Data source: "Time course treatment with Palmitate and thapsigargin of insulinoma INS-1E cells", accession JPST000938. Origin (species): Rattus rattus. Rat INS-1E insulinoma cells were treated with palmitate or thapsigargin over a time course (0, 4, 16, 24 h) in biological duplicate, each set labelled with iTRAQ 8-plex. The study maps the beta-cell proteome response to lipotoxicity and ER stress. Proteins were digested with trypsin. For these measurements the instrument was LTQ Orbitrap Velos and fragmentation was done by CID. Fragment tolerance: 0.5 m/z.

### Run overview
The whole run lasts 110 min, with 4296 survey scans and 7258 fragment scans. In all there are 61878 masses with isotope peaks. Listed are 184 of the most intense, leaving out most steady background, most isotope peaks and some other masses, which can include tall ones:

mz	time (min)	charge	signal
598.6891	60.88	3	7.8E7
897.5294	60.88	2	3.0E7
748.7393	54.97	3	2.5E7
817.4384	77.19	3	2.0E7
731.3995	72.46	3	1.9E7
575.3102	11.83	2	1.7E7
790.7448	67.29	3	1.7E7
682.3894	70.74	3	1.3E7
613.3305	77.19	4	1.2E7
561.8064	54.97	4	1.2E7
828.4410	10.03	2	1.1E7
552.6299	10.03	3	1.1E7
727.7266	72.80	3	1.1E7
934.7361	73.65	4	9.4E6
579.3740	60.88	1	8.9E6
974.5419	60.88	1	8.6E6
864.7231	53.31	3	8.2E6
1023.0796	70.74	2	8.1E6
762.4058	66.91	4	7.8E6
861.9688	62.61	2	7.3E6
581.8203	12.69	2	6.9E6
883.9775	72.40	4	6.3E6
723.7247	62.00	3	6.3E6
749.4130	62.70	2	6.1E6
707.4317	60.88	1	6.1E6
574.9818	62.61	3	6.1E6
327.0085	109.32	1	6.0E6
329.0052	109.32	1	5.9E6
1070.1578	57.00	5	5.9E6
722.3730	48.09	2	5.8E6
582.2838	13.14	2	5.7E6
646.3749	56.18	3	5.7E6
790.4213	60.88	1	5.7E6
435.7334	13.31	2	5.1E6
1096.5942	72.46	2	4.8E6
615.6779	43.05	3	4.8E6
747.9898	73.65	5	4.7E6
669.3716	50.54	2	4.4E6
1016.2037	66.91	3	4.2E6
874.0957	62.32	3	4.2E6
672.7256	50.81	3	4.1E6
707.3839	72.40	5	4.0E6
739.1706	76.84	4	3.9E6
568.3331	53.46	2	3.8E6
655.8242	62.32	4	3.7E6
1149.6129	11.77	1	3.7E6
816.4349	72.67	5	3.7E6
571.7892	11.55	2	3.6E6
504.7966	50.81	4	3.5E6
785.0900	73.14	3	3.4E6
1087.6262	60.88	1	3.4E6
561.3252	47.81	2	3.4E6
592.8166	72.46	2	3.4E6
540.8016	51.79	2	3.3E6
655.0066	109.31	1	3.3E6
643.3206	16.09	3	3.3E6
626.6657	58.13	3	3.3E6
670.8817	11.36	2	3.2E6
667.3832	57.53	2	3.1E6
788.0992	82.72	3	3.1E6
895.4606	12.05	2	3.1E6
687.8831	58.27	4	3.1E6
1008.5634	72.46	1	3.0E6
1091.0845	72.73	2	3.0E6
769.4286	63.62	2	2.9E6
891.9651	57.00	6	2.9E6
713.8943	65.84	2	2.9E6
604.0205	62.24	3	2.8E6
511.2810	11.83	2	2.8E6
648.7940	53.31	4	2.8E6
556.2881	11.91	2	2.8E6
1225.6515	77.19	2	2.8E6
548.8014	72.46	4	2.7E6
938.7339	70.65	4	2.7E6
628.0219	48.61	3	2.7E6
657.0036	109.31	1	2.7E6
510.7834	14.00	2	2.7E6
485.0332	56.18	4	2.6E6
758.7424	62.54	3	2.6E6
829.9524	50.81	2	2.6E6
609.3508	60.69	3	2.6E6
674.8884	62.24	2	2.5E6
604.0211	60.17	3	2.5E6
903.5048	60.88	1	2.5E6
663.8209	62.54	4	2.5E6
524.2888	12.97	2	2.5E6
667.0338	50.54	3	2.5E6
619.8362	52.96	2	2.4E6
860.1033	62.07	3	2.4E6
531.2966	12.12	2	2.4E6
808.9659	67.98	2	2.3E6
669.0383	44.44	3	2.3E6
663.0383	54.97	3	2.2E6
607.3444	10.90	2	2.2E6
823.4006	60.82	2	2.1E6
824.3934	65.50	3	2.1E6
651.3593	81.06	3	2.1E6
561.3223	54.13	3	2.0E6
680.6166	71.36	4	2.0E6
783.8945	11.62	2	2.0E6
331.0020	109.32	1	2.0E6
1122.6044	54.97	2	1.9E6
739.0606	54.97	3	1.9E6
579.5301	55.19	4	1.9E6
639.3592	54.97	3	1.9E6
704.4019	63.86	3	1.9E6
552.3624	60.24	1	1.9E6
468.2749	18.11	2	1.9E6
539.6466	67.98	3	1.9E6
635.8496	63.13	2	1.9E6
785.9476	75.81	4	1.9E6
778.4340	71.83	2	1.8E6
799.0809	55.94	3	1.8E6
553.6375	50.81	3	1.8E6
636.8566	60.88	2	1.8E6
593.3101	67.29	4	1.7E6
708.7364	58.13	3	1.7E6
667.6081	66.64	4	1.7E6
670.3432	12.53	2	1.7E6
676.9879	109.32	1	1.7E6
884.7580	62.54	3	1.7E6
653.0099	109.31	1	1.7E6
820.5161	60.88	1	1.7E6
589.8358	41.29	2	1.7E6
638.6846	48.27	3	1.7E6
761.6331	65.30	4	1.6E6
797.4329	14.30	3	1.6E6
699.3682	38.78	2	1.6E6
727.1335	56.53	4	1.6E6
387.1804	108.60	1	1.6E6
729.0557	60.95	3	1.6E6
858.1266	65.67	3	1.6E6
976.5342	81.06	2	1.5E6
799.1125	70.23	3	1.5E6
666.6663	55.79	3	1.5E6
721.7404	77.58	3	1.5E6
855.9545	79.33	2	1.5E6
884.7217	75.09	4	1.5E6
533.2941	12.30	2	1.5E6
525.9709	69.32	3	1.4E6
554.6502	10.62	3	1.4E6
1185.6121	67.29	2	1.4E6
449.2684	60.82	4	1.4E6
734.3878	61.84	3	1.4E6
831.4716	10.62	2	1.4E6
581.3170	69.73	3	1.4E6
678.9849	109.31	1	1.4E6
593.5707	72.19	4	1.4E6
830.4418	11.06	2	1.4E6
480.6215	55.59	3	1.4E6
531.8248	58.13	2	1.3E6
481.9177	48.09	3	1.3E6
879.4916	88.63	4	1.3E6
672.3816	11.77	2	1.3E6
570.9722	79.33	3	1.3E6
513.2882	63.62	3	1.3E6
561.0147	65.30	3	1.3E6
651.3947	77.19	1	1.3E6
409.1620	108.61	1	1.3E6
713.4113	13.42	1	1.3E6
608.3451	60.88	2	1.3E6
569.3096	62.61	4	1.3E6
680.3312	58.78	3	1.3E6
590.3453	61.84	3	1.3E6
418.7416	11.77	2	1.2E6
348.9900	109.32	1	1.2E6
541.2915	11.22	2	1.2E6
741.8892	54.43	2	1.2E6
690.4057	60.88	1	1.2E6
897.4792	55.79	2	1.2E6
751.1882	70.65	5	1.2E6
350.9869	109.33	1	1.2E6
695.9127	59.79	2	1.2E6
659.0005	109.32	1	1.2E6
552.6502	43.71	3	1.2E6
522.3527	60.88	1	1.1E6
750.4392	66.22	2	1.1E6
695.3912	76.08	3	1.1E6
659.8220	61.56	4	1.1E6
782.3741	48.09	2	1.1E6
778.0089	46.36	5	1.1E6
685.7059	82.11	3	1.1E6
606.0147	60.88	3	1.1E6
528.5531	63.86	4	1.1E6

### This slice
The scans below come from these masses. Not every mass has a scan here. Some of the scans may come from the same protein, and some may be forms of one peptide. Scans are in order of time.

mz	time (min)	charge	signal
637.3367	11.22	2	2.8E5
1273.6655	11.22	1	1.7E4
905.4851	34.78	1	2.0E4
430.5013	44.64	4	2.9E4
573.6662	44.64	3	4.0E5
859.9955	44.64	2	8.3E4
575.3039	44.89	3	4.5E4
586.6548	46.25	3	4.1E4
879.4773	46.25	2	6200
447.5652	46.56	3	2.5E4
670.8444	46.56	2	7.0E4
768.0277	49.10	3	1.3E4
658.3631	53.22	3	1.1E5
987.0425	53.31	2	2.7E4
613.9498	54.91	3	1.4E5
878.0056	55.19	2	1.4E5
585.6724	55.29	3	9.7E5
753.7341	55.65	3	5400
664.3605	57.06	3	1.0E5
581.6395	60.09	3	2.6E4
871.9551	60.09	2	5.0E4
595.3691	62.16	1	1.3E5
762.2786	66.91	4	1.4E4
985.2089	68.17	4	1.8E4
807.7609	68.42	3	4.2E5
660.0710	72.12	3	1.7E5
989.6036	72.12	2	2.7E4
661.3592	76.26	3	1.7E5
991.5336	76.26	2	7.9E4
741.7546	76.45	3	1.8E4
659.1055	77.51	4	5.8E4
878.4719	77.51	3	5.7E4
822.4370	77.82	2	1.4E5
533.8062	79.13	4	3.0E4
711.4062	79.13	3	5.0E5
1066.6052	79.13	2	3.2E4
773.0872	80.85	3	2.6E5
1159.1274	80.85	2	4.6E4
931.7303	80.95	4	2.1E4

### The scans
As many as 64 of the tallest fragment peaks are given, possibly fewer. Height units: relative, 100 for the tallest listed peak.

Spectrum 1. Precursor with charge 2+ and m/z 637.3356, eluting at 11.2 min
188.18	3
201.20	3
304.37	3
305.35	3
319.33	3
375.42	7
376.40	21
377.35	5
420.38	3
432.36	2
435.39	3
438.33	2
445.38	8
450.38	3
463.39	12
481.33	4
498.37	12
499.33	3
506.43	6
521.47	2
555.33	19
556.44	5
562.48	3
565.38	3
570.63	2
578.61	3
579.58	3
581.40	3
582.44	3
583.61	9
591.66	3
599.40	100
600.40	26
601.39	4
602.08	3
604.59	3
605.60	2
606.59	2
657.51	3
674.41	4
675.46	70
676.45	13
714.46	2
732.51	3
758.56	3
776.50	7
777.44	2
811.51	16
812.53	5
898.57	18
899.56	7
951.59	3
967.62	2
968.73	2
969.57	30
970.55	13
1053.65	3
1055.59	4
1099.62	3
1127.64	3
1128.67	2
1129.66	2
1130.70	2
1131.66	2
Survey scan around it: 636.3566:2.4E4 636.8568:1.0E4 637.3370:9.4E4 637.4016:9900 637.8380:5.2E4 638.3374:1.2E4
Putative peptide: [+304.2054]-ASPDTPPER
Confidence in the match: 0.99
Protein: Stalled ribosome sensor GCN1 (Gcn1, F1LRI5, Rattus norvegicus)
Peak identities: 304.37 [y2+], 498.37 [y4+], 599.40 [y5+], 714.46 [y6+], 811.51 [y7+], 898.57 [y8+], 376.40 [b1+], 463.39 [b2+], 675.46 [b4+], 776.50 [b5+], 1099.62 [b8+], 481.33 [y4-NH3+], 581.40 [y5-H2O+], 445.38 [b2-H2O+], 657.51 [b4-H2O+], 758.56 [b5-H2O+], 435.39 [a2+], 377.35 [b1+ iso1], 499.33 [y4+ iso1], 600.40 [y5+ iso1], 676.45 [b4+ iso1], 777.44 [b5+ iso1], 812.53 [y7+ iso1], 899.56 [y8+ iso1]

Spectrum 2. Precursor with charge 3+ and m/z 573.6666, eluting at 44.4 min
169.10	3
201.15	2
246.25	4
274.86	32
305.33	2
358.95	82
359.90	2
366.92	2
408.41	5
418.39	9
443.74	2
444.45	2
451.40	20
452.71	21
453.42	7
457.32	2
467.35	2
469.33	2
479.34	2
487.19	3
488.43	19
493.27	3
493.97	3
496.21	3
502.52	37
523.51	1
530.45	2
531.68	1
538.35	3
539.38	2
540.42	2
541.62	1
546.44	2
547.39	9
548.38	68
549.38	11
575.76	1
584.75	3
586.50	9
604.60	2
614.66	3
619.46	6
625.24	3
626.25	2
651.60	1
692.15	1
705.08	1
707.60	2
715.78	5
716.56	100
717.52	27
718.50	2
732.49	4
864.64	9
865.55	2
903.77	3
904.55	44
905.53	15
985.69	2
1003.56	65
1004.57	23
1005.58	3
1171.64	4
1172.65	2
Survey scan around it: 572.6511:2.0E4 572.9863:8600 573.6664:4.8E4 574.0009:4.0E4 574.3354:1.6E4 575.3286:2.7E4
Putative peptide: [+304.2054]-LEGQGDVPAPK[+304.2054]
Confidence in the match: 0.99
Protein: Protein SGT1 homolog (Sugt1, B0BN85, Rattus norvegicus)
Peak identities: 451.40 [y1+], 548.38 [y2+], 274.86 [y2++], 619.46 [y3+], 716.56 [y4+], 358.95 [y4++], 408.41 [y5++], 418.39 [b1+], 547.39 [b2+], 604.60 [b3+], 732.49 [b4+], 904.55 [b6+], 452.71 [b6++], 1003.56 [b7+], 502.52 [b7++], 1171.64 [b9+], 493.27 [b7-H2O++], 586.50 [b9++ or b3-H2O+], 549.38 [y2+ iso1], 717.52 [y4+ iso1], 905.53 [b6+ iso1], 1004.57 [b7+ iso1]

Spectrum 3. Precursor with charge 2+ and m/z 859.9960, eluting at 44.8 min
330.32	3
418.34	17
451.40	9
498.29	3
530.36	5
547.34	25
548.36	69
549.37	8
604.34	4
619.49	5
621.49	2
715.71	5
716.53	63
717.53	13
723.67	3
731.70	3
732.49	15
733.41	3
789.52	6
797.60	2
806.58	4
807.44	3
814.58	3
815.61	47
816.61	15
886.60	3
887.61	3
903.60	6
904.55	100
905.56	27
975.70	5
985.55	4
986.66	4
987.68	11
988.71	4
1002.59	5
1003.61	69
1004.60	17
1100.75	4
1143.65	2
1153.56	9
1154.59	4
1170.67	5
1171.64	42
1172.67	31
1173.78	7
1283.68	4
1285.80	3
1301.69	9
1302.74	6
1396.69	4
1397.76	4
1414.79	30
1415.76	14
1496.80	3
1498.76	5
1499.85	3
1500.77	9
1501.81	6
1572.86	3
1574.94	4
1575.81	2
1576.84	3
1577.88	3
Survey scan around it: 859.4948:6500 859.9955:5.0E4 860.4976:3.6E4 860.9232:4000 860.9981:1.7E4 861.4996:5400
Same neutral mass as scan 2, at another charge and at about the same time. The peaks in common include scan 2's b4+, b6+, b7+, b9+, y1+, y2+, y3+ and y4+.
Putative peptide: [+304.2054]-LEGQGDVPAPK[+304.2054]
Confidence in the match: 0.99
Protein: Protein SGT1 homolog (Sugt1, B0BN85, Rattus norvegicus)
Peak identities: 451.40 [y1+], 548.36 [y2+], 619.49 [y3+], 716.53 [y4+], 815.61 [y5+], 987.68 [y7+], 1172.67 [y9+], 1301.69 [y10+], 418.34 [b1+], 547.34 [b2+], 604.34 [b3+], 732.49 [b4+], 789.52 [b5+], 904.55 [b6+], 1003.61 [b7+], 1100.75 [b8+], 1171.64 [b9+], 797.60 [y5-H2O+], 1283.68 [y10-H2O+], 886.60 [b6-H2O+], 985.55 [b7-H2O+], 986.66 [b7-NH3+], 1153.56 [b9-H2O+], 975.70 [a7+], 1143.65 [a9+], 549.37 [y2+ iso1], 717.53 [y4+ iso1], 733.41 [b4+ iso1], 816.61 [y5+ iso1], 905.56 [b6+ iso1], 988.71 [y7+ iso1], 1004.60 [b7+ iso1], 1173.78 [y9+ iso1], 1302.74 [y10+ iso1]

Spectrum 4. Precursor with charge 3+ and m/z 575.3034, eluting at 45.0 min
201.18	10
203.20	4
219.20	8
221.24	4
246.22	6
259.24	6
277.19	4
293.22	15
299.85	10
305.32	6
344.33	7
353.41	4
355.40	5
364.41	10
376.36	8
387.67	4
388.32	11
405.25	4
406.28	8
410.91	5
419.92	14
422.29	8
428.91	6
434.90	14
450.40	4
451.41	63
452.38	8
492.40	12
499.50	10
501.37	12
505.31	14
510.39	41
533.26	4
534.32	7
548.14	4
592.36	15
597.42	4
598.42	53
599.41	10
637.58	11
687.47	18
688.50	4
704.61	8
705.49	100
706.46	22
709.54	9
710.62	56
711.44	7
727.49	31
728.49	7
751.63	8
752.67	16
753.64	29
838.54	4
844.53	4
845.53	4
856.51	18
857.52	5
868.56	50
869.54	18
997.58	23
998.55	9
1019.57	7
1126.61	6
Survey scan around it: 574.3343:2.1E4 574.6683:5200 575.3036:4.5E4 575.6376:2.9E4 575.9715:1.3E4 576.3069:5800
Putative peptide: [+304.2054]-AESIYEEM[+15.9949]K[+304.2054]
Confidence in the match: 0.99
Protein: Trafficking protein particle complex subunit 8 (Trappc8, F1M9W9, Rattus norvegicus)
Peak identities: 451.41 [y1+], 598.42 [y2+], 299.85 [y2++], 727.49 [y3+], 364.41 [y3++], 856.51 [y4+], 428.91 [y4++], 1019.57 [y5+], 510.39 [y5++], 376.36 [b1+], 505.31 [b2+], 592.36 [b3+], 705.49 [b4+], 353.41 [b4++], 868.56 [b5+], 434.90 [b5++], 997.58 [b6+], 499.50 [b6++], 1126.61 [b7+], 637.58 [b8++], 709.54 [y3-H2O+], 838.54 [y4-H2O+], 419.92 [y4-H2O++], 501.37 [y5-H2O++], 687.47 [b4-H2O+], 344.33 [b4-H2O++], 452.38 [y1+ iso1], 599.41 [y2+ iso1], 688.50 [b4-H2O+ iso1], 706.46 [b4+ iso1], 728.49 [y3+ iso1], 857.52 [y4+ iso1], 869.54 [b5+ iso1], 998.55 [b6+ iso1]

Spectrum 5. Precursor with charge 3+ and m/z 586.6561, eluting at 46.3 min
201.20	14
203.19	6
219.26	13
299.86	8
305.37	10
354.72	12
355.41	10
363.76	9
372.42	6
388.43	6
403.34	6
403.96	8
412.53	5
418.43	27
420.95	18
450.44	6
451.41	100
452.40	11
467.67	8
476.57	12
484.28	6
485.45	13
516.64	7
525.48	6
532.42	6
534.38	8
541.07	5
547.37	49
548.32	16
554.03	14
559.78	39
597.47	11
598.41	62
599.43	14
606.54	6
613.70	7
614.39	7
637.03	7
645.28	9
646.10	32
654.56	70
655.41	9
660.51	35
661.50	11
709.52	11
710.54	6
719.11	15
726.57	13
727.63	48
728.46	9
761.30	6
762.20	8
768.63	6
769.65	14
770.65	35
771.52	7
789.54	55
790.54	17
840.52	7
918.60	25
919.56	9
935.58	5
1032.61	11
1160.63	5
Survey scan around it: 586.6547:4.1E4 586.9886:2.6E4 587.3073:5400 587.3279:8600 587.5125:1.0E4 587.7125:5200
Putative peptide: [+304.2054]-LELEENQM[+15.9949]K[+304.2054]
Confidence in the match: 0.99
Protein: ATP binding cassette subfamily F member 2 (Abcf2, A0A096MIV5, Rattus norvegicus)
Peak identities: 451.41 [y1+], 598.41 [y2+], 299.86 [y2++], 726.57 [y3+], 363.76 [y3++], 840.52 [y4+], 420.95 [y4++], 485.45 [y5++], 606.54 [y7++], 418.43 [b1+], 547.37 [b2+], 660.51 [b3+], 789.54 [b4+], 918.60 [b5+], 1032.61 [b6+], 1160.63 [b7+], 654.56 [b8++], 709.52 [y3-NH3+], 476.57 [y5-H2O++], 597.47 [y7-H2O++], 452.40 [y1+ iso1], 548.32 [b2+ iso1], 599.43 [y2+ iso1], 661.50 [b3+ iso1], 710.54 [y3-NH3+ iso1], 790.54 [b4+ iso1], 919.56 [b5+ iso1]

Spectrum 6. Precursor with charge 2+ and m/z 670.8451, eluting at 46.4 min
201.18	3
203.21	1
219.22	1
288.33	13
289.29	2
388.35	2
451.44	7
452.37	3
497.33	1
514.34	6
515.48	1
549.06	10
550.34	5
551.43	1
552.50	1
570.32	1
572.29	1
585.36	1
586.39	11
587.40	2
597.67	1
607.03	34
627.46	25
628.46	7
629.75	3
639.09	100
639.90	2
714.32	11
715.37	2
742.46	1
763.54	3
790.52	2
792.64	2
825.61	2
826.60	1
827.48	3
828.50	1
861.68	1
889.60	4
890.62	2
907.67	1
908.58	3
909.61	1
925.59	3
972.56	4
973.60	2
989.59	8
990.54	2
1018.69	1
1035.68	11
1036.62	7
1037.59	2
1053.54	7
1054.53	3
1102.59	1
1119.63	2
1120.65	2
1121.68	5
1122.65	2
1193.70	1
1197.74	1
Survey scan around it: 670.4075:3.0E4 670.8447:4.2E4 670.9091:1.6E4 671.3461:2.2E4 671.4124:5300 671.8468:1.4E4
Putative peptide: [+304.2054]-M[+15.9949]M[+15.9949]DIPEIR
Confidence in the match: 0.99
Protein: Protein CMSS1 (Cmss1, Q5FVR6, Rattus norvegicus)
Peak identities: 288.33 [y2+], 514.34 [y4+], 627.46 [y5+], 889.60 [y7+], 452.37 [b1+], 714.32 [b3+], 827.48 [b4+], 1053.54 [b6+], 1035.68 [b6-H2O+], 515.48 [y4+ iso1], 628.46 [y5+ iso1], 715.37 [b3+ iso1], 828.50 [b4+ iso1], 890.62 [y7+ iso1], 1036.62 [b6-H2O+ iso1], 1054.53 [b6+ iso1]

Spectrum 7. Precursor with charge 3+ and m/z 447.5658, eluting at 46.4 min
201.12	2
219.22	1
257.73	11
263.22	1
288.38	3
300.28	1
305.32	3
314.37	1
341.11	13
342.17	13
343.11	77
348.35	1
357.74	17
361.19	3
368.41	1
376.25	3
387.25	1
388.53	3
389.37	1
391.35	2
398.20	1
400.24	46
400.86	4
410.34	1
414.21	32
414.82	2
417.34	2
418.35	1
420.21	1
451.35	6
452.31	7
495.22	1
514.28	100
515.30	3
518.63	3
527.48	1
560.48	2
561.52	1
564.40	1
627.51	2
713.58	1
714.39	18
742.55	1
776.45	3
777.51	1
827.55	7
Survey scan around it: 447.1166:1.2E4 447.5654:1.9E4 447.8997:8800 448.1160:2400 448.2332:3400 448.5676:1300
The same neutral mass as scan 6, in a different charge state and at about the same time. Shared peaks include scan 6's b1+, b3+, b4+, y2+ and y4+.
Putative peptide: [+304.2054]-M[+15.9949]M[+15.9949]DIPEIR
Confidence in the match: 0.99
Protein: Protein CMSS1 (Cmss1, Q5FVR6, Rattus norvegicus)
Peak identities: 288.38 [y2+], 514.28 [y4+], 257.73 [y4++], 452.31 [b1+], 714.39 [b3+], 357.74 [b3++], 827.55 [b4+], 414.21 [b4++], 400.24 [y3-NH3+], 305.32 [y5-H2O++], 515.30 [y4+ iso1]

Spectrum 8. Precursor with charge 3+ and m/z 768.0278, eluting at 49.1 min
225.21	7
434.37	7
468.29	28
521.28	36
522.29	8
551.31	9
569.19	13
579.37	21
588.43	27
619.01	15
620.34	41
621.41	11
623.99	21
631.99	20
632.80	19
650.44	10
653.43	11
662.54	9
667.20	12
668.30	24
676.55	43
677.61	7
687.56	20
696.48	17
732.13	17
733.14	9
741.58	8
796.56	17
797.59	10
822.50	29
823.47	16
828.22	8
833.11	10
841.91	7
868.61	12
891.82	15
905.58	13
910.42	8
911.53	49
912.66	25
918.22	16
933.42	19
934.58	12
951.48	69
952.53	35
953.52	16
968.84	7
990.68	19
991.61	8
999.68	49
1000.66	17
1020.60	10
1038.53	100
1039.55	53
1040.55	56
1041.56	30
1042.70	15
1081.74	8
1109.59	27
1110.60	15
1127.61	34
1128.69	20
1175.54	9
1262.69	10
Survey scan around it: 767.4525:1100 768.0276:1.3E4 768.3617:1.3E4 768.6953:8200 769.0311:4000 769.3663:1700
Putative peptide: [+304.2054]-YTVQDESHSEW[+15.9949]VSC[+57.0215]VR
Confidence in the match: 0.90
Protein: Small ribosomal subunit protein RACK1 (Rack1, P63245, Rattus norvegicus)
Peak identities: 434.37 [y3+], 521.28 [y4+], 620.34 [y5+], 822.50 [y6+], 951.48 [y7+], 1038.53 [y8+], 1175.54 [y9+], 588.43 [y9++], 1262.69 [y10+], 631.99 [y10++], 696.48 [y11++], 918.22 [y15++], 468.29 [b1+], 796.56 [b4+], 911.53 [b5+], 1040.55 [b6+], 1127.61 [b7+], 676.55 [b9++], 841.91 [b11++], 933.42 [y7-H2O+], 551.31 [b2-H2O+], 650.44 [b3-H2O+], 1109.59 [b7-H2O+], 623.99 [b8-H2O++], 732.13 [b10-H2O++], 833.11 [b11-H2O++], 668.30 [b3+ or b9-NH3++], 522.29 [y4+ iso1], 621.41 [y5+ iso1], 797.59 [b4+ iso1], 823.47 [y6+ iso1], 912.66 [b5+ iso1], 934.58 [y7-H2O+ iso1], 952.53 [y7+ iso1], 1039.55 [y8+ iso1], 1041.56 [b6+ iso1], 1128.69 [b7+ iso1]

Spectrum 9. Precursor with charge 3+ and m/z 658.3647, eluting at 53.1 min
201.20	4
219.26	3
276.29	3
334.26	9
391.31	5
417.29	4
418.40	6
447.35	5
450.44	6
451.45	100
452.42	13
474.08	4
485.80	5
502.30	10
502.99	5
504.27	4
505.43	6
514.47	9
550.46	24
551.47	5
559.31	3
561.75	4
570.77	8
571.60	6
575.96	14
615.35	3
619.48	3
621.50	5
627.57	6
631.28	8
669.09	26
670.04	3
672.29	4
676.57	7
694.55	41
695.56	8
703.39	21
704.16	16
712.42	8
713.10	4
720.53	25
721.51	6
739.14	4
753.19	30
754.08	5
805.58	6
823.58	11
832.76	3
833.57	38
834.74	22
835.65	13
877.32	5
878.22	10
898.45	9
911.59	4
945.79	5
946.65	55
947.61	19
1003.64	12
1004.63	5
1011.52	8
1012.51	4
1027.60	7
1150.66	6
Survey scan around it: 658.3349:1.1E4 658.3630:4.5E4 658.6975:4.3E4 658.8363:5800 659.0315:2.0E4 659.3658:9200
Putative peptide: [+304.2054]-SDNVLLGM[+15.9949]EGSVK[+304.2054]
Confidence in the match: 0.99
Protein: Serine/threonine-protein kinase PAK 2 (Pak2, Q64303, Rattus norvegicus)
Peak identities: 451.45 [y1+], 550.46 [y2+], 694.55 [y4+], 823.58 [y5+], 485.80 [y6++], 1027.60 [y7+], 514.47 [y7++], 627.57 [y9++], 621.50 [b3+], 720.53 [b4+], 833.57 [b5+], 946.65 [b6+], 1003.64 [b7+], 502.30 [b7++], 1150.66 [b8+], 575.96 [b8++], 669.09 [b10++], 712.42 [b11++], 619.48 [y3-H2O+], 676.57 [y4-H2O+], 753.19 [b12-H2O++], 703.39 [b11-H2O++ or b4-NH3+], 452.42 [y1+ iso1], 551.47 [y2+ iso1], 695.56 [y4+ iso1], 721.51 [b4+ iso1], 834.74 [b5+ iso1], 947.61 [b6+ iso1], 1004.63 [b7+ iso1]

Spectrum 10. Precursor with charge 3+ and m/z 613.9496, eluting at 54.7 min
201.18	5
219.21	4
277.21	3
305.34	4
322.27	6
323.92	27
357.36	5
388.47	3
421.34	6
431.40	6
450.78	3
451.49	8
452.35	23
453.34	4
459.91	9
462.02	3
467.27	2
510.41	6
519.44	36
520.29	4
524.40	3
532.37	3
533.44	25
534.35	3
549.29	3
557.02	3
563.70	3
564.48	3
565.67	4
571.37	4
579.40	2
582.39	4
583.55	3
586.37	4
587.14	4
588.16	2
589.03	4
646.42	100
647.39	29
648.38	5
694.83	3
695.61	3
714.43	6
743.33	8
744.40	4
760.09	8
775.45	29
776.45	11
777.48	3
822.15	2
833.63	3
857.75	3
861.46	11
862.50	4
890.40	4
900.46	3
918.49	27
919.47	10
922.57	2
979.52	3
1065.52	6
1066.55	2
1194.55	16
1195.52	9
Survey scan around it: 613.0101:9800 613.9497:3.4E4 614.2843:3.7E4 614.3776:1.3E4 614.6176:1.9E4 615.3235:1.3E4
Putative peptide: [+304.2054]-MFDM[+31.9898]GFEPQVM[+15.9949]R
Confidence in the match: 0.65
Other candidates: [+304.2054]-M[+31.9898]FDMGFEPQVM[+15.9949]R (0.25)
The doubt is over which residue is modified.
Protein: Probable ATP-dependent RNA helicase DDX46 (Ddx46, A0A8I6A8E8, Rattus norvegicus)
Peak identities, assuming the first: 322.27 [y2+], 421.34 [y3+], 549.29 [y4+], 646.42 [y5+], 323.92 [y5++], 775.45 [y6+], 388.47 [y6++], 922.57 [y7+], 462.02 [y7++], 979.52 [y8+], 861.46 [b4+], 918.49 [b5+], 459.91 [b5++], 1065.52 [b6+], 533.44 [b6++], 1194.55 [b7+], 760.09 [b10++], 532.37 [y4-NH3+], 900.46 [b5-H2O+], 647.39 [y5+ iso1], 776.45 [y6+ iso1], 862.50 [b4+ iso1], 919.47 [b5+ iso1], 1066.55 [b6+ iso1], 1195.52 [b7+ iso1]

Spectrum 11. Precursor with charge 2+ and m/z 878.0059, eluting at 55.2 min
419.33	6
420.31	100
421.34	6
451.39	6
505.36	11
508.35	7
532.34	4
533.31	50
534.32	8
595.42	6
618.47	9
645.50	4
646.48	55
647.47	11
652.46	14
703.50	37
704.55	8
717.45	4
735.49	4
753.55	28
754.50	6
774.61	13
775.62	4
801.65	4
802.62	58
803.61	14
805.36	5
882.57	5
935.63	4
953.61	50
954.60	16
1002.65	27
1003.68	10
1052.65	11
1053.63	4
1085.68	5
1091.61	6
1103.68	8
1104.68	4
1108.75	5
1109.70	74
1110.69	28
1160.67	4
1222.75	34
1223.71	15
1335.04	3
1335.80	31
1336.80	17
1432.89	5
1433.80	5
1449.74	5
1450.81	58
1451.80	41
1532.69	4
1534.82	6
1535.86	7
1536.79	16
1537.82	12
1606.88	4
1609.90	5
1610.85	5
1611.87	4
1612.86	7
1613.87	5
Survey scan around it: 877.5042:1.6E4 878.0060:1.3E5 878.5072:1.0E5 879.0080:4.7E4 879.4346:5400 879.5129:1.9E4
Putative peptide: [+304.2054]-DIIGVAETGSGK[+304.2054]
Confidence in the match: 0.99
Protein: Probable ATP-dependent RNA helicase DDX23 (Ddx23, A6KC96, Rattus norvegicus)
Peak identities: 451.39 [y1+], 508.35 [y2+], 595.42 [y3+], 652.46 [y4+], 753.55 [y5+], 882.57 [y6+], 953.61 [y7+], 1052.65 [y8+], 1109.70 [y9+], 1222.75 [y10+], 1335.80 [y11+], 420.31 [b1+], 533.31 [b2+], 646.48 [b3+], 703.50 [b4+], 802.62 [b5+], 1002.65 [b7+], 1103.68 [b8+], 1160.67 [b9+], 735.49 [y5-H2O+], 935.63 [y7-H2O+], 1091.61 [y9-H2O+], 1085.68 [b8-H2O+], 505.36 [a2+], 618.47 [a3+], 774.61 [a5+], 421.34 [b1+ iso1], 534.32 [b2+ iso1], 647.47 [b3+ iso1], 704.55 [b4+ iso1], 754.50 [y5+ iso1], 803.61 [b5+ iso1], 954.60 [y7+ iso1], 1003.68 [b7+ iso1], 1053.63 [y8+ iso1], 1104.68 [b8+ iso1], 1110.69 [y9+ iso1], 1223.71 [y10+ iso1], 1336.80 [y11+ iso1]

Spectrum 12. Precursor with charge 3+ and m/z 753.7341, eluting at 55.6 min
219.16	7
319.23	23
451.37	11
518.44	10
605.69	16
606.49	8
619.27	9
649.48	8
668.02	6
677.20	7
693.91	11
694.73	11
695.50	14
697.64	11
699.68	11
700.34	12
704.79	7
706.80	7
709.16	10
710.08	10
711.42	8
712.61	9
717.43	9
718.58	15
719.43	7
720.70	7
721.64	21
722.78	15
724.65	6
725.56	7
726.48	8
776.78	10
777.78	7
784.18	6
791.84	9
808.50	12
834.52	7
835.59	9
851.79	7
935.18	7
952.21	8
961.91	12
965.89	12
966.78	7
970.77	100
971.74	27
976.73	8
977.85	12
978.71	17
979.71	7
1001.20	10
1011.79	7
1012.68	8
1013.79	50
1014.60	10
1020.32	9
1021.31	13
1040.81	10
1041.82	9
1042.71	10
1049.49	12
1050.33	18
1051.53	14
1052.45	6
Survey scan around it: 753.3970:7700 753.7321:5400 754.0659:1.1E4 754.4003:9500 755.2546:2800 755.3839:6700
Putative peptide: [+304.2054]-ENFLEVGTLERYTVER
Confidence in the match: 0.40
Other candidates: something else (0.60)
Protein: Kin of IRRE-like protein 1 (Kirrel1, Q6X936, Rattus norvegicus), if the peptide is right
Peak identities: 726.48 [y12++], 695.50 [b3+], 808.50 [b4+], 978.71 [b14++], 710.08 [b10-H2O++]

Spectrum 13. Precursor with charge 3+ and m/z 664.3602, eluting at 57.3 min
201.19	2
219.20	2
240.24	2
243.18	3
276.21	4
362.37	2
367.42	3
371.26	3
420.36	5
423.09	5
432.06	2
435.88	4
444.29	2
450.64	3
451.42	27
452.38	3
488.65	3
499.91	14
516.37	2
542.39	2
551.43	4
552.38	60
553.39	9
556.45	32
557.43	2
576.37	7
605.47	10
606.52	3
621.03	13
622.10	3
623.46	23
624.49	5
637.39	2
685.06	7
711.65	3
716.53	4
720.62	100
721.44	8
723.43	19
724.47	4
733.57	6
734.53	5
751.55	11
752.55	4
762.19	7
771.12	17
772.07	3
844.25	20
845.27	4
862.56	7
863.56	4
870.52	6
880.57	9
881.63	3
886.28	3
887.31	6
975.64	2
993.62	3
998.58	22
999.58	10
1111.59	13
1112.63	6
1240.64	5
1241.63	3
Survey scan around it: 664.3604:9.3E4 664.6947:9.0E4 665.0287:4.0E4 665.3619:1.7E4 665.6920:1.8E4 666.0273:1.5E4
Putative peptide: [+304.2054]-DGVM[+15.9949]FQIEQATK[+304.2054]
Confidence in the match: 0.99
Protein: Mammalian ependymin-related protein 1 (Epdr1, Q5XII0, Rattus norvegicus)
Peak identities: 451.42 [y1+], 552.38 [y2+], 623.46 [y3+], 751.55 [y4+], 880.57 [y5+], 993.62 [y6+], 420.36 [b1+], 576.37 [b3+], 723.43 [b4+], 870.52 [b5+], 998.58 [b6+], 499.91 [b6++], 1111.59 [b7+], 556.45 [b7++], 1240.64 [b8+], 621.03 [b8++], 685.06 [b9++], 720.62 [b10++], 771.12 [b11++], 605.47 [y3-H2O+], 733.57 [y4-H2O+], 862.56 [y5-H2O+], 975.64 [y6-H2O+], 452.38 [y1+ iso1], 553.39 [y2+ iso1], 624.49 [y3+ iso1], 724.47 [b4+ iso1], 752.55 [y4+ iso1], 881.63 [y5+ iso1], 999.58 [b6+ iso1], 1112.63 [b7+ iso1], 1241.63 [b8+ iso1]

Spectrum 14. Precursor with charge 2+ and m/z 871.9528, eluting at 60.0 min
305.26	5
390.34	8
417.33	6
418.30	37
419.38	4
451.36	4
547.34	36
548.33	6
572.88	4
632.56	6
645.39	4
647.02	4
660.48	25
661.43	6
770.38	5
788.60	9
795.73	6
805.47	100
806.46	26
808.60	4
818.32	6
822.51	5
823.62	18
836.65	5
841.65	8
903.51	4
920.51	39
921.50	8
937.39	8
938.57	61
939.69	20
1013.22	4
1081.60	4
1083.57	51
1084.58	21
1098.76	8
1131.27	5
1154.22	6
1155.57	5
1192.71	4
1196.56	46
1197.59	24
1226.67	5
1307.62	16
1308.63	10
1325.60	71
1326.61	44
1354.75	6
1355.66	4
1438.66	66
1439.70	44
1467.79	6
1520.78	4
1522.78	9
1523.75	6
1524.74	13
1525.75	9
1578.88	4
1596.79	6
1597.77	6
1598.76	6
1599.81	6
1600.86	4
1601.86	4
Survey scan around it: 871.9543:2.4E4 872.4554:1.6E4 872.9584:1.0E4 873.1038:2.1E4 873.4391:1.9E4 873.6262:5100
Putative peptide: [+304.2054]-IELYDC[+57.0215]QQITR
Confidence in the match: 0.99
Protein: F-box and leucine-rich repeat protein 20 (Fbxl20, A0ABK0LPF2, Rattus norvegicus)
Peak identities: 645.39 [y5+], 805.47 [y6+], 920.51 [y7+], 1083.57 [y8+], 1196.56 [y9+], 1325.60 [y10+], 418.30 [b1+], 547.34 [b2+], 660.48 [b3+], 823.62 [b4+], 938.57 [b5+], 1098.76 [b6+], 1226.67 [b7+], 1354.75 [b8+], 1467.79 [b9+], 903.51 [y7-NH3+], 1307.62 [y10-H2O+], 1081.60 [b6-NH3+], 390.34 [a1+], 632.56 [a3+], 419.38 [b1+ iso1], 548.33 [b2+ iso1], 661.43 [b3+ iso1], 806.46 [y6+ iso1], 921.50 [y7+ iso1], 939.69 [b5+ iso1], 1084.58 [y8+ iso1], 1197.59 [y9+ iso1], 1326.61 [y10+ iso1], 1355.66 [b8+ iso1]

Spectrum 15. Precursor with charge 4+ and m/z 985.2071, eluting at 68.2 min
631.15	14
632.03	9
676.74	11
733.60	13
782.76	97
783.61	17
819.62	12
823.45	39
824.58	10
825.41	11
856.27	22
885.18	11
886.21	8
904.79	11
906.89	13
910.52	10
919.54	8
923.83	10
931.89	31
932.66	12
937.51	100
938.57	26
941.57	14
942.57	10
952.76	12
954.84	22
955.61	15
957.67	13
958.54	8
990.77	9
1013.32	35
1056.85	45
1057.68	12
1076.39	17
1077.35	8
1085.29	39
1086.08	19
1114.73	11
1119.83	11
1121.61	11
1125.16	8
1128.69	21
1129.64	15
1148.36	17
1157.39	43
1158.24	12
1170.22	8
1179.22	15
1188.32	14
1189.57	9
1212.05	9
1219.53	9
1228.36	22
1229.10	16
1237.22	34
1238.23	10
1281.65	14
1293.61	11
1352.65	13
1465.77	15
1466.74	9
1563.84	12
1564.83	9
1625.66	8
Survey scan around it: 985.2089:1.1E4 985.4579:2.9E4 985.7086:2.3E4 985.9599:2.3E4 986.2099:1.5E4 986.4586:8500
Putative peptide: [+304.2054]-SGC[+57.0215]DVNPSC[+57.0215]ALC[+57.0215]GSGSVNTM[+15.9949]PPEIHYEAPLLER
Confidence in the match: 0.99
Protein: KAT8 regulatory NSL complex subunit 1 (Kansl1, A0A8I6AJF7, Rattus norvegicus)
Peak identities: 990.77 [y8+], 1563.84 [y13+], 782.76 [y13++], 856.27 [y14++], 1013.32 [y17++], 1056.85 [y18++], 1085.29 [y19++], 1128.69 [y20++], 1157.39 [y21++], 1237.22 [y22++], 825.41 [y22+++], 1293.61 [y23++], 823.45 [b5+], 937.51 [b6+], 1121.61 [b8+], 1281.65 [b9+], 1352.65 [b10+], 1465.77 [b11+], 1625.66 [b12+], 957.67 [b16++], 1114.73 [b19++], 1188.32 [b20++], 919.54 [b6-H2O+], 1179.22 [b20-H2O++], 824.58 [b5+ iso1], 938.57 [b6+ iso1], 1564.83 [y13+ iso1]

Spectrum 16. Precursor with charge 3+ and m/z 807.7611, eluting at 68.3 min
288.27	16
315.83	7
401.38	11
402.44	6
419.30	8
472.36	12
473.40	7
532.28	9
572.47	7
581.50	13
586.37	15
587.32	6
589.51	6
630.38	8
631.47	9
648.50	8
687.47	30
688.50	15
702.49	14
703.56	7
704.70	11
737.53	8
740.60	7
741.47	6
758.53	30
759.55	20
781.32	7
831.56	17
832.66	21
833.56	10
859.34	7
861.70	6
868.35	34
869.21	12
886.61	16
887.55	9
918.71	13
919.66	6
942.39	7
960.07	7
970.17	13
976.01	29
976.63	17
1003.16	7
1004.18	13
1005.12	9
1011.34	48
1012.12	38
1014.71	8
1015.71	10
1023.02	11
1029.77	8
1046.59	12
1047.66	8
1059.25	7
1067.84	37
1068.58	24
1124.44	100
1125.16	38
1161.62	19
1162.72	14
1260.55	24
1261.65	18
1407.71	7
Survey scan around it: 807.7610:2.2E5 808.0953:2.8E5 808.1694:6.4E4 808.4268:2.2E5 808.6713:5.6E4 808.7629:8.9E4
Putative peptide: [+304.2054]-NLGIESQDVM[+15.9949]QQATNAILR
Confidence in the match: 0.99
Protein: Probable ATP-dependent RNA helicase DDX46 (Ddx46, A0A8I6A8E8, Rattus norvegicus)
Peak identities: 288.27 [y2+], 401.38 [y3+], 472.36 [y4+], 586.37 [y5+], 687.47 [y6+], 758.53 [y7+], 886.61 [y8+], 1014.71 [y9+], 581.50 [y10++], 419.30 [b1+], 532.28 [b2+], 589.51 [b3+], 702.49 [b4+], 831.56 [b5+], 1046.59 [b7+], 1407.71 [b10+], 704.70 [b10++], 832.66 [b12++], 868.35 [b13++], 1011.34 [b16++], 1067.84 [b17++], 1124.44 [b18++], 740.60 [y7-H2O+], 918.71 [b14++ or b6+], 1161.62 [y10+ or b8+], 587.32 [y5+ iso1], 703.56 [b4+ iso1], 887.55 [y8+ iso1], 1047.66 [b7+ iso1]

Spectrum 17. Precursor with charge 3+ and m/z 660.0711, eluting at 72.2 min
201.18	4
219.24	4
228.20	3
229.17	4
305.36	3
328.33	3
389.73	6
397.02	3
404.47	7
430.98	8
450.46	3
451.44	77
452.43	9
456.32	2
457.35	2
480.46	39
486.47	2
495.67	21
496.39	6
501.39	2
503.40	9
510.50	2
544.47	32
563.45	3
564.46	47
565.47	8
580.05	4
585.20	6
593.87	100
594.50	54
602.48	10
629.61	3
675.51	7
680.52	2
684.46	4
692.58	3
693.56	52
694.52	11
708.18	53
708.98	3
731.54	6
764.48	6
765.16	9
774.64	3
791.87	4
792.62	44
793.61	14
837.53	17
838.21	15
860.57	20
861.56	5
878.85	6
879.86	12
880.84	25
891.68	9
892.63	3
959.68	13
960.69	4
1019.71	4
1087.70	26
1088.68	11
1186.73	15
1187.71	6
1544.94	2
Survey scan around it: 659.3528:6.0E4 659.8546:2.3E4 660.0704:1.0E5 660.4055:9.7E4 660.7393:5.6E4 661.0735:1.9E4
Putative peptide: [+304.2054]-VVVEEVQVVELK[+304.2054]
Confidence in the match: 0.99
Protein: (E3-independent) E2 ubiquitin-conjugating enzyme (Ube2o, A0A8I6A0W6, Rattus norvegicus)
Peak identities: 451.44 [y1+], 564.46 [y2+], 693.56 [y3+], 792.62 [y4+], 397.02 [y4++], 891.68 [y5+], 1019.71 [y6+], 510.50 [y6++], 404.47 [b1+], 503.40 [b2+], 602.48 [b3+], 731.54 [b4+], 860.57 [b5+], 959.68 [b6+], 480.46 [b6++], 1087.70 [b7+], 544.47 [b7++], 1186.73 [b8+], 593.87 [b8++], 708.18 [b10++], 764.48 [b11++], 675.51 [y3-H2O+], 774.64 [y4-H2O+], 501.39 [y6-H2O++], 452.43 [y1+ iso1], 565.47 [y2+ iso1], 694.52 [y3+ iso1], 793.61 [y4+ iso1], 861.56 [b5+ iso1], 892.63 [y5+ iso1], 960.69 [b6+ iso1], 1088.68 [b7+ iso1], 1187.71 [b8+ iso1]

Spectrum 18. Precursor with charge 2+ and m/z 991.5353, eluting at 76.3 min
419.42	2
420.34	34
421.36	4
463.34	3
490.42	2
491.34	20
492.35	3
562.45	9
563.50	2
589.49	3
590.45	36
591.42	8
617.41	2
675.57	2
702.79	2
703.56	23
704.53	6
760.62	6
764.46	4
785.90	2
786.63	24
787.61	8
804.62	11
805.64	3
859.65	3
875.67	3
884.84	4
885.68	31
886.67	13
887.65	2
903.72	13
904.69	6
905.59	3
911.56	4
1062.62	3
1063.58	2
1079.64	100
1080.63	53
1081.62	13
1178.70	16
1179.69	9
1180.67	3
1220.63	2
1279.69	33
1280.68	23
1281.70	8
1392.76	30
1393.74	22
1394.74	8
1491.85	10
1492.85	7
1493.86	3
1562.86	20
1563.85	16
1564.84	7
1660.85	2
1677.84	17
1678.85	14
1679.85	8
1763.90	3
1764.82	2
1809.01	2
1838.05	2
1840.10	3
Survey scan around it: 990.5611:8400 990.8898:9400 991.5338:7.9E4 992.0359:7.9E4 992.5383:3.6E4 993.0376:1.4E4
Putative peptide: [+304.2054]-DAVITVPAFFNQAER
Confidence in the match: 0.99
Protein: Hypoxia up-regulated protein 1 (Hyou1, Q63617, Rattus norvegicus)
Peak identities: 617.41 [y5+], 764.46 [y6+], 911.56 [y7+], 1079.64 [y9+], 1178.70 [y10+], 1279.69 [y11+], 1392.76 [y12+], 1491.85 [y13+], 1562.86 [y14+], 420.34 [b1+], 491.34 [b2+], 590.45 [b3+], 703.56 [b4+], 804.62 [b5+], 903.72 [b6+], 1062.62 [y9-NH3+], 786.63 [b5-H2O+], 885.68 [b6-H2O+], 463.34 [a2+], 562.45 [a3+], 675.57 [a4+], 875.67 [a6+], 421.36 [b1+ iso1], 492.35 [b2+ iso1], 591.42 [b3+ iso1], 704.53 [b4+ iso1], 787.61 [b5-H2O+ iso1], 805.64 [b5+ iso1], 886.67 [b6-H2O+ iso1], 904.69 [b6+ iso1], 1063.58 [y9-NH3+ iso1], 1080.63 [y9+ iso1], 1179.69 [y10+ iso1], 1280.68 [y11+ iso1], 1393.74 [y12+ iso1], 1492.85 [y13+ iso1], 1563.85 [y14+ iso1]

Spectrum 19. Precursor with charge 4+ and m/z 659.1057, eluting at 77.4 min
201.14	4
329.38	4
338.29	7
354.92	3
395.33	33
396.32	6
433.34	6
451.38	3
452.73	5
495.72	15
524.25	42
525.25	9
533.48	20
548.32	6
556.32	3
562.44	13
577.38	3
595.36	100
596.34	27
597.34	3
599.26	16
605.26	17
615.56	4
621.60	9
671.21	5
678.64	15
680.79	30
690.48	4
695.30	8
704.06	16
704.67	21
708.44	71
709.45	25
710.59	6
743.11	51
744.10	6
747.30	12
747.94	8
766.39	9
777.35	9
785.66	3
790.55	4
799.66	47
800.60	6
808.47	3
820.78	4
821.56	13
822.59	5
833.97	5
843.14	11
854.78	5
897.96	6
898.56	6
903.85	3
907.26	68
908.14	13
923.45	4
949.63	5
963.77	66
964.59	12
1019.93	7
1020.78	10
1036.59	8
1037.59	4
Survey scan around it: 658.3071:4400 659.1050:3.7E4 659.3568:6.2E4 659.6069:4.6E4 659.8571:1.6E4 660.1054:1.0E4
Putative peptide: [+304.2054]-QDM[+15.9949]LDK[+304.2054]EISQLIAEGYR
Confidence in the match: 0.99
Protein: DNA repair protein SWI5 homolog (Swi5, Q63ZV7, Rattus norvegicus)
Peak identities: 338.29 [y2+], 395.33 [y3+], 524.25 [y4+], 595.36 [y5+], 708.44 [y6+], 354.92 [y6++], 821.56 [y7+], 949.63 [y8+], 1036.59 [y9+], 433.34 [b1+], 548.32 [b2+], 695.30 [b3+], 808.47 [b4+], 923.45 [b5+], 678.64 [b6++], 743.11 [b7++], 799.66 [b8++], 843.14 [b9++], 907.26 [b10++], 963.77 [b11++], 577.38 [y5-H2O+], 396.32 [y3+ iso1], 525.25 [y4+ iso1], 596.34 [y5+ iso1], 709.45 [y6+ iso1], 822.59 [y7+ iso1], 1037.59 [y9+ iso1]

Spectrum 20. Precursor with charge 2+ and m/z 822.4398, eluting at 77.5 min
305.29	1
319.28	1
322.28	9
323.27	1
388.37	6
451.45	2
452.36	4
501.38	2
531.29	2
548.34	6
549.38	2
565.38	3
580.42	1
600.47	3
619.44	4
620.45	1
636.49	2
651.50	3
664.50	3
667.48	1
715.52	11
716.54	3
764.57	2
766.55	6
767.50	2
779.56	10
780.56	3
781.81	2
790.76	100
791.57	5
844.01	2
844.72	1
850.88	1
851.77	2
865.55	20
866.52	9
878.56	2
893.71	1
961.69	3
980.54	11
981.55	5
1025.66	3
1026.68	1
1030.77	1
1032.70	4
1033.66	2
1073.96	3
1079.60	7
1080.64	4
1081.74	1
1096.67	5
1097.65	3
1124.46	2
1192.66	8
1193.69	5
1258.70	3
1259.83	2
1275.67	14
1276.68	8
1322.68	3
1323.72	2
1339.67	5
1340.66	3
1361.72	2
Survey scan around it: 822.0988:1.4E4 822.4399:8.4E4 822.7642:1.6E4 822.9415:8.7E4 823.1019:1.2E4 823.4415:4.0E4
Putative peptide: [+304.2054]-M[+15.9949]LVDVFAPEFR
Confidence in the match: 0.99
Protein: WASH complex subunit 4 (Washc4, A0ABK0LHS6, Rattus norvegicus)
Peak identities: 322.28 [y2+], 451.45 [y3+], 548.34 [y4+], 619.44 [y5+], 766.55 [y6+], 865.55 [y7+], 980.54 [y8+], 1079.60 [y9+], 1192.66 [y10+], 452.36 [b1+], 565.38 [b2+], 664.50 [b3+], 779.56 [b4+], 878.56 [b5+], 1025.66 [b6+], 1096.67 [b7+], 1193.69 [b8+], 1322.68 [b9+], 636.49 [a3+], 549.38 [y4+ iso1], 620.45 [y5+ iso1], 767.50 [y6+ iso1], 780.56 [b4+ iso1], 866.52 [y7+ iso1], 981.55 [y8+ iso1], 1026.68 [b6+ iso1], 1080.64 [y9+ iso1], 1097.65 [b7+ iso1], 1323.72 [b9+ iso1]

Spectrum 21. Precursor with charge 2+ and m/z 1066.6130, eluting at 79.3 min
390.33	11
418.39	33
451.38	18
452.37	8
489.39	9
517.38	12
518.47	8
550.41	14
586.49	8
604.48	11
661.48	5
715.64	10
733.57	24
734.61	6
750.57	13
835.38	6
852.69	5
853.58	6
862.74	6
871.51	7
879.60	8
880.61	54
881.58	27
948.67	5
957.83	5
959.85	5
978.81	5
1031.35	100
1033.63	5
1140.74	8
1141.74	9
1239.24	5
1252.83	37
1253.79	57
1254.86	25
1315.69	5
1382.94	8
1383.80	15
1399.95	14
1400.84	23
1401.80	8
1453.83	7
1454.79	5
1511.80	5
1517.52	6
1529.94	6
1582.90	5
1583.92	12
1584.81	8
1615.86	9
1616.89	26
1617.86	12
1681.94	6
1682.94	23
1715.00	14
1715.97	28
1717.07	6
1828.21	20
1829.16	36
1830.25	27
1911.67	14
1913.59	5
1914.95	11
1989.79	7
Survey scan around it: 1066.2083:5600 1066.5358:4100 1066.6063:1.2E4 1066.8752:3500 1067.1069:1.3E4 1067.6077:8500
Putative peptide: [+304.2054]-LVSEFPYIEAEVK[+304.2054]
Confidence in the match: 0.90
Protein: Glycerol-3-phosphate dehydrogenase, mitochondrial (Gpd2, P35571, Rattus norvegicus)
Peak identities: 451.38 [y1+], 550.41 [y2+], 750.57 [y4+], 879.60 [y5+], 1252.83 [y8+], 1399.95 [y9+], 1615.86 [y11+], 1715.00 [y12+], 418.39 [b1+], 517.38 [b2+], 604.48 [b3+], 733.57 [b4+], 880.61 [b5+], 1140.74 [b7+], 1253.79 [b8+], 1382.94 [b9+], 1453.83 [b10+], 1582.90 [b11+], 1681.94 [b12+], 661.48 [y3-H2O+], 1511.80 [y10-NH3+], 586.49 [b3-H2O+], 715.64 [b4-H2O+], 390.33 [a1+], 489.39 [a2+], 852.69 [a5+], 734.61 [b4+ iso1], 881.58 [b5+ iso1], 1254.86 [b8+ iso1], 1454.79 [b10+ iso1]

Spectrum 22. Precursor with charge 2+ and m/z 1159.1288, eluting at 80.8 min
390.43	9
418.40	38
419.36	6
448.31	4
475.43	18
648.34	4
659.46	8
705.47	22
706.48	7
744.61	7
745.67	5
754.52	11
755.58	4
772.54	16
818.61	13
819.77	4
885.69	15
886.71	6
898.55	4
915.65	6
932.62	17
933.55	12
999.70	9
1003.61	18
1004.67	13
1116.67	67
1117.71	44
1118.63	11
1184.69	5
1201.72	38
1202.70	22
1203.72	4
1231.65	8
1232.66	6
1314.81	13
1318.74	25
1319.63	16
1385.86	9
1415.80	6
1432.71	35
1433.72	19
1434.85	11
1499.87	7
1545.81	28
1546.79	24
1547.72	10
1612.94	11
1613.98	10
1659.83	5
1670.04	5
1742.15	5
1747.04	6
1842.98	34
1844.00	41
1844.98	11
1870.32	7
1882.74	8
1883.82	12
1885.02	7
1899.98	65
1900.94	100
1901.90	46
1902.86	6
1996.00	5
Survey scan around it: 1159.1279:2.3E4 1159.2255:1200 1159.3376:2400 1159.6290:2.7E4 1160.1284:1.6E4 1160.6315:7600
Putative peptide: [+304.2054]-IGPSILNSDLANLGAEC[+57.0215]LR
Confidence in the match: 0.99
Protein: Ribulose-phosphate 3-epimerase (Rpe, A0A8I6GEB4, Rattus norvegicus)
Peak identities: 448.31 [y3+], 648.34 [y5+], 705.47 [y6+], 818.61 [y7+], 932.62 [y8+], 1003.61 [y9+], 1116.67 [y10+], 1231.65 [y11+], 1318.74 [y12+], 1432.71 [y13+], 1545.81 [y14+], 1842.98 [y17+], 1899.98 [y18+], 418.40 [b1+], 475.43 [b2+], 659.46 [b4+], 772.54 [b5+], 885.69 [b6+], 999.70 [b7+], 1201.72 [b9+], 1314.81 [b10+], 1385.86 [b11+], 1499.87 [b12+], 1612.94 [b13+], 1670.04 [b14+], 915.65 [y8-NH3+], 1415.80 [y13-NH3+], 754.52 [b5-H2O+], 1184.69 [b9-NH3+], 390.43 [a1+], 744.61 [a5+], 419.36 [b1+ iso1], 706.48 [y6+ iso1], 819.77 [y7+ iso1], 886.71 [b6+ iso1], 933.55 [y8+ iso1], 1004.67 [y9+ iso1], 1117.71 [y10+ iso1], 1202.70 [b9+ iso1], 1232.66 [y11+ iso1], 1319.63 [y12+ iso1], 1433.72 [y13+ iso1], 1546.79 [y14+ iso1], 1613.98 [b13+ iso1], 1844.00 [y17+ iso1]

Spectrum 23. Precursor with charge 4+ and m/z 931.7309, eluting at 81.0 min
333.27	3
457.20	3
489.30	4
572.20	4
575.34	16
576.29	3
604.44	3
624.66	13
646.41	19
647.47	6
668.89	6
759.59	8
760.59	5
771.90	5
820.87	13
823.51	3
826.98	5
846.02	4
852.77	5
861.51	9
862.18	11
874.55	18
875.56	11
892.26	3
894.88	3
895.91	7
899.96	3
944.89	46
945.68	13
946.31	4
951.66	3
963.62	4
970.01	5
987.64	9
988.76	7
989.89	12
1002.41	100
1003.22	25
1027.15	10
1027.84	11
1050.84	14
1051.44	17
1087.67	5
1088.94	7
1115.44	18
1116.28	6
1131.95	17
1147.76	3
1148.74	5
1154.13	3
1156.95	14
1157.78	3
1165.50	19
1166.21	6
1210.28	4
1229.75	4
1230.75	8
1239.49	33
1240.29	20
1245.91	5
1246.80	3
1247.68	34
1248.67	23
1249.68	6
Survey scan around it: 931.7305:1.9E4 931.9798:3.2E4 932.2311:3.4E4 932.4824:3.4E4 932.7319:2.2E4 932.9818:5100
Putative peptide: [+304.2054]-RGLEILAERAEM[+15.9949]VVDPETM[+15.9949]PYLDIANQTGR
Confidence in the match: 0.99
Protein: Negative regulator of ubiquitin-like proteins 1 (Nub1, A0ABK0LZ87, Rattus norvegicus)
Peak identities: 333.27 [y3+], 575.34 [y5+], 646.41 [y6+], 759.59 [y7+], 874.55 [y8+], 987.64 [y9+], 1247.68 [y11+], 624.66 [y11++], 861.51 [y15++], 944.89 [b14++], 1002.41 [b15++], 1050.84 [b16++], 1115.44 [b17++], 1239.49 [b19++], 1027.15 [b24+++], 1229.75 [y11-H2O+], 1156.95 [b18-H2O++], 576.29 [y5+ iso1], 647.47 [y6+ iso1], 875.56 [y8+ iso1], 1248.67 [y11+ iso1]

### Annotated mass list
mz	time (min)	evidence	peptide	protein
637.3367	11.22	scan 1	[+304.2054]-ASPDTPPER	Gcn1
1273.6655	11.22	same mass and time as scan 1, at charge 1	[+304.2054]-ASPDTPPER	Gcn1
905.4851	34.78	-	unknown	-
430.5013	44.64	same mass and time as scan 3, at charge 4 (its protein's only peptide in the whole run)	[+304.2054]-LEGQGDVPAPK[+304.2054]	Sugt1 (rests on one peptide)
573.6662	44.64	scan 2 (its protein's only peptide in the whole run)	[+304.2054]-LEGQGDVPAPK[+304.2054]	Sugt1 (rests on one peptide)
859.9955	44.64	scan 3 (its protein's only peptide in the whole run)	[+304.2054]-LEGQGDVPAPK[+304.2054]	Sugt1 (rests on one peptide)
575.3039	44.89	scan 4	[+304.2054]-AESIYEEM[+15.9949]K[+304.2054]	Trappc8
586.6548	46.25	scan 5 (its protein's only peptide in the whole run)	[+304.2054]-LELEENQM[+15.9949]K[+304.2054]	Abcf2 (rests on one peptide)
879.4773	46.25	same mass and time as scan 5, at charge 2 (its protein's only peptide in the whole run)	[+304.2054]-LELEENQM[+15.9949]K[+304.2054]	Abcf2 (rests on one peptide)
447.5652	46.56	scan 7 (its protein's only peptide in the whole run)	[+304.2054]-M[+15.9949]M[+15.9949]DIPEIR	Cmss1 (rests on one peptide)
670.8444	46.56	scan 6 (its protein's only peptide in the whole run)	[+304.2054]-M[+15.9949]M[+15.9949]DIPEIR	Cmss1 (rests on one peptide)
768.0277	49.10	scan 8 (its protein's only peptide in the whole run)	[+304.2054]-YTVQDESHSEW[+15.9949]VSC[+57.0215]VR	Rack1 (rests on one peptide)
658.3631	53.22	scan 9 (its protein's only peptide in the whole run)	[+304.2054]-SDNVLLGM[+15.9949]EGSVK[+304.2054]	Pak2 (rests on one peptide)
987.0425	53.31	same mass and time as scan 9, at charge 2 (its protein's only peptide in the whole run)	[+304.2054]-SDNVLLGM[+15.9949]EGSVK[+304.2054]	Pak2 (rests on one peptide)
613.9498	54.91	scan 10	[+304.2054]-MFDM[+31.9898]GFEPQVM[+15.9949]R (site uncertain)	Ddx46
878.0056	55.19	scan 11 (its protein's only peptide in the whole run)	[+304.2054]-DIIGVAETGSGK[+304.2054]	Ddx23 (rests on one peptide)
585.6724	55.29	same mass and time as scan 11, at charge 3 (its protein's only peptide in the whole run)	[+304.2054]-DIIGVAETGSGK[+304.2054]	Ddx23 (rests on one peptide)
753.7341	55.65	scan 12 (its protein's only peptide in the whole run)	[+304.2054]-ENFLEVGTLERYTVER (only a guess)	Kirrel1, if the peptide is right (rests on one peptide)
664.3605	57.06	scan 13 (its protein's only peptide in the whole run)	[+304.2054]-DGVM[+15.9949]FQIEQATK[+304.2054]	Epdr1 (rests on one peptide)
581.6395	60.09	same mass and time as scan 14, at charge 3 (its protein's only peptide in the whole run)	[+304.2054]-IELYDC[+57.0215]QQITR	Fbxl20 (rests on one peptide)
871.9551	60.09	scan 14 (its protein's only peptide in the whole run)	[+304.2054]-IELYDC[+57.0215]QQITR	Fbxl20 (rests on one peptide)
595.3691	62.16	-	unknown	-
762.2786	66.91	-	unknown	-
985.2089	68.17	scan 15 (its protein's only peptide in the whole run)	[+304.2054]-SGC[+57.0215]DVNPSC[+57.0215]ALC[+57.0215]GSGSVNTM[+15.9949]PPEIHYEAPLLER	Kansl1 (rests on one peptide)
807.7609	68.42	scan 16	[+304.2054]-NLGIESQDVM[+15.9949]QQATNAILR	Ddx46
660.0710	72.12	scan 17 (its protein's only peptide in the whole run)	[+304.2054]-VVVEEVQVVELK[+304.2054]	Ube2o (rests on one peptide)
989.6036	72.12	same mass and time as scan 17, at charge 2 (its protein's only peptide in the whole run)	[+304.2054]-VVVEEVQVVELK[+304.2054]	Ube2o (rests on one peptide)
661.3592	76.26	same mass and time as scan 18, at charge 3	[+304.2054]-DAVITVPAFFNQAER	Hyou1
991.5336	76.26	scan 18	[+304.2054]-DAVITVPAFFNQAER	Hyou1
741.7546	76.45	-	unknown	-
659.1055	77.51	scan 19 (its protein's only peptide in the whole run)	[+304.2054]-QDM[+15.9949]LDK[+304.2054]EISQLIAEGYR	Swi5 (rests on one peptide)
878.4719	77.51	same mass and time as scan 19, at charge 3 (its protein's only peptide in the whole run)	[+304.2054]-QDM[+15.9949]LDK[+304.2054]EISQLIAEGYR	Swi5 (rests on one peptide)
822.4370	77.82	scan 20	[+304.2054]-M[+15.9949]LVDVFAPEFR	Washc4
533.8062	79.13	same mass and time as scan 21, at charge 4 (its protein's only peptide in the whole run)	[+304.2054]-LVSEFPYIEAEVK[+304.2054]	Gpd2 (rests on one peptide)
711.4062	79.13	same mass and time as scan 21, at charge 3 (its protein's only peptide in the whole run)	[+304.2054]-LVSEFPYIEAEVK[+304.2054]	Gpd2 (rests on one peptide)
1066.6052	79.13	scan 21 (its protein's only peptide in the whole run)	[+304.2054]-LVSEFPYIEAEVK[+304.2054]	Gpd2 (rests on one peptide)
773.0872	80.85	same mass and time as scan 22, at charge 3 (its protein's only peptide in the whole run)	[+304.2054]-IGPSILNSDLANLGAEC[+57.0215]LR	Rpe (rests on one peptide)
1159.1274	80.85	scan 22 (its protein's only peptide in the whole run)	[+304.2054]-IGPSILNSDLANLGAEC[+57.0215]LR	Rpe (rests on one peptide)
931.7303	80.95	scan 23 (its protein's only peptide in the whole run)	[+304.2054]-RGLEILAERAEM[+15.9949]VVDPETM[+15.9949]PYLDIANQTGR	Nub1 (rests on one peptide)

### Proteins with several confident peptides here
- Scans 10 and 16: 2 peptides of Probable ATP-dependent RNA helicase DDX46 (Ddx46, A0A8I6A8E8, Rattus norvegicus). These scans cover residues 536-547 and 866-884 of its 1033 residues.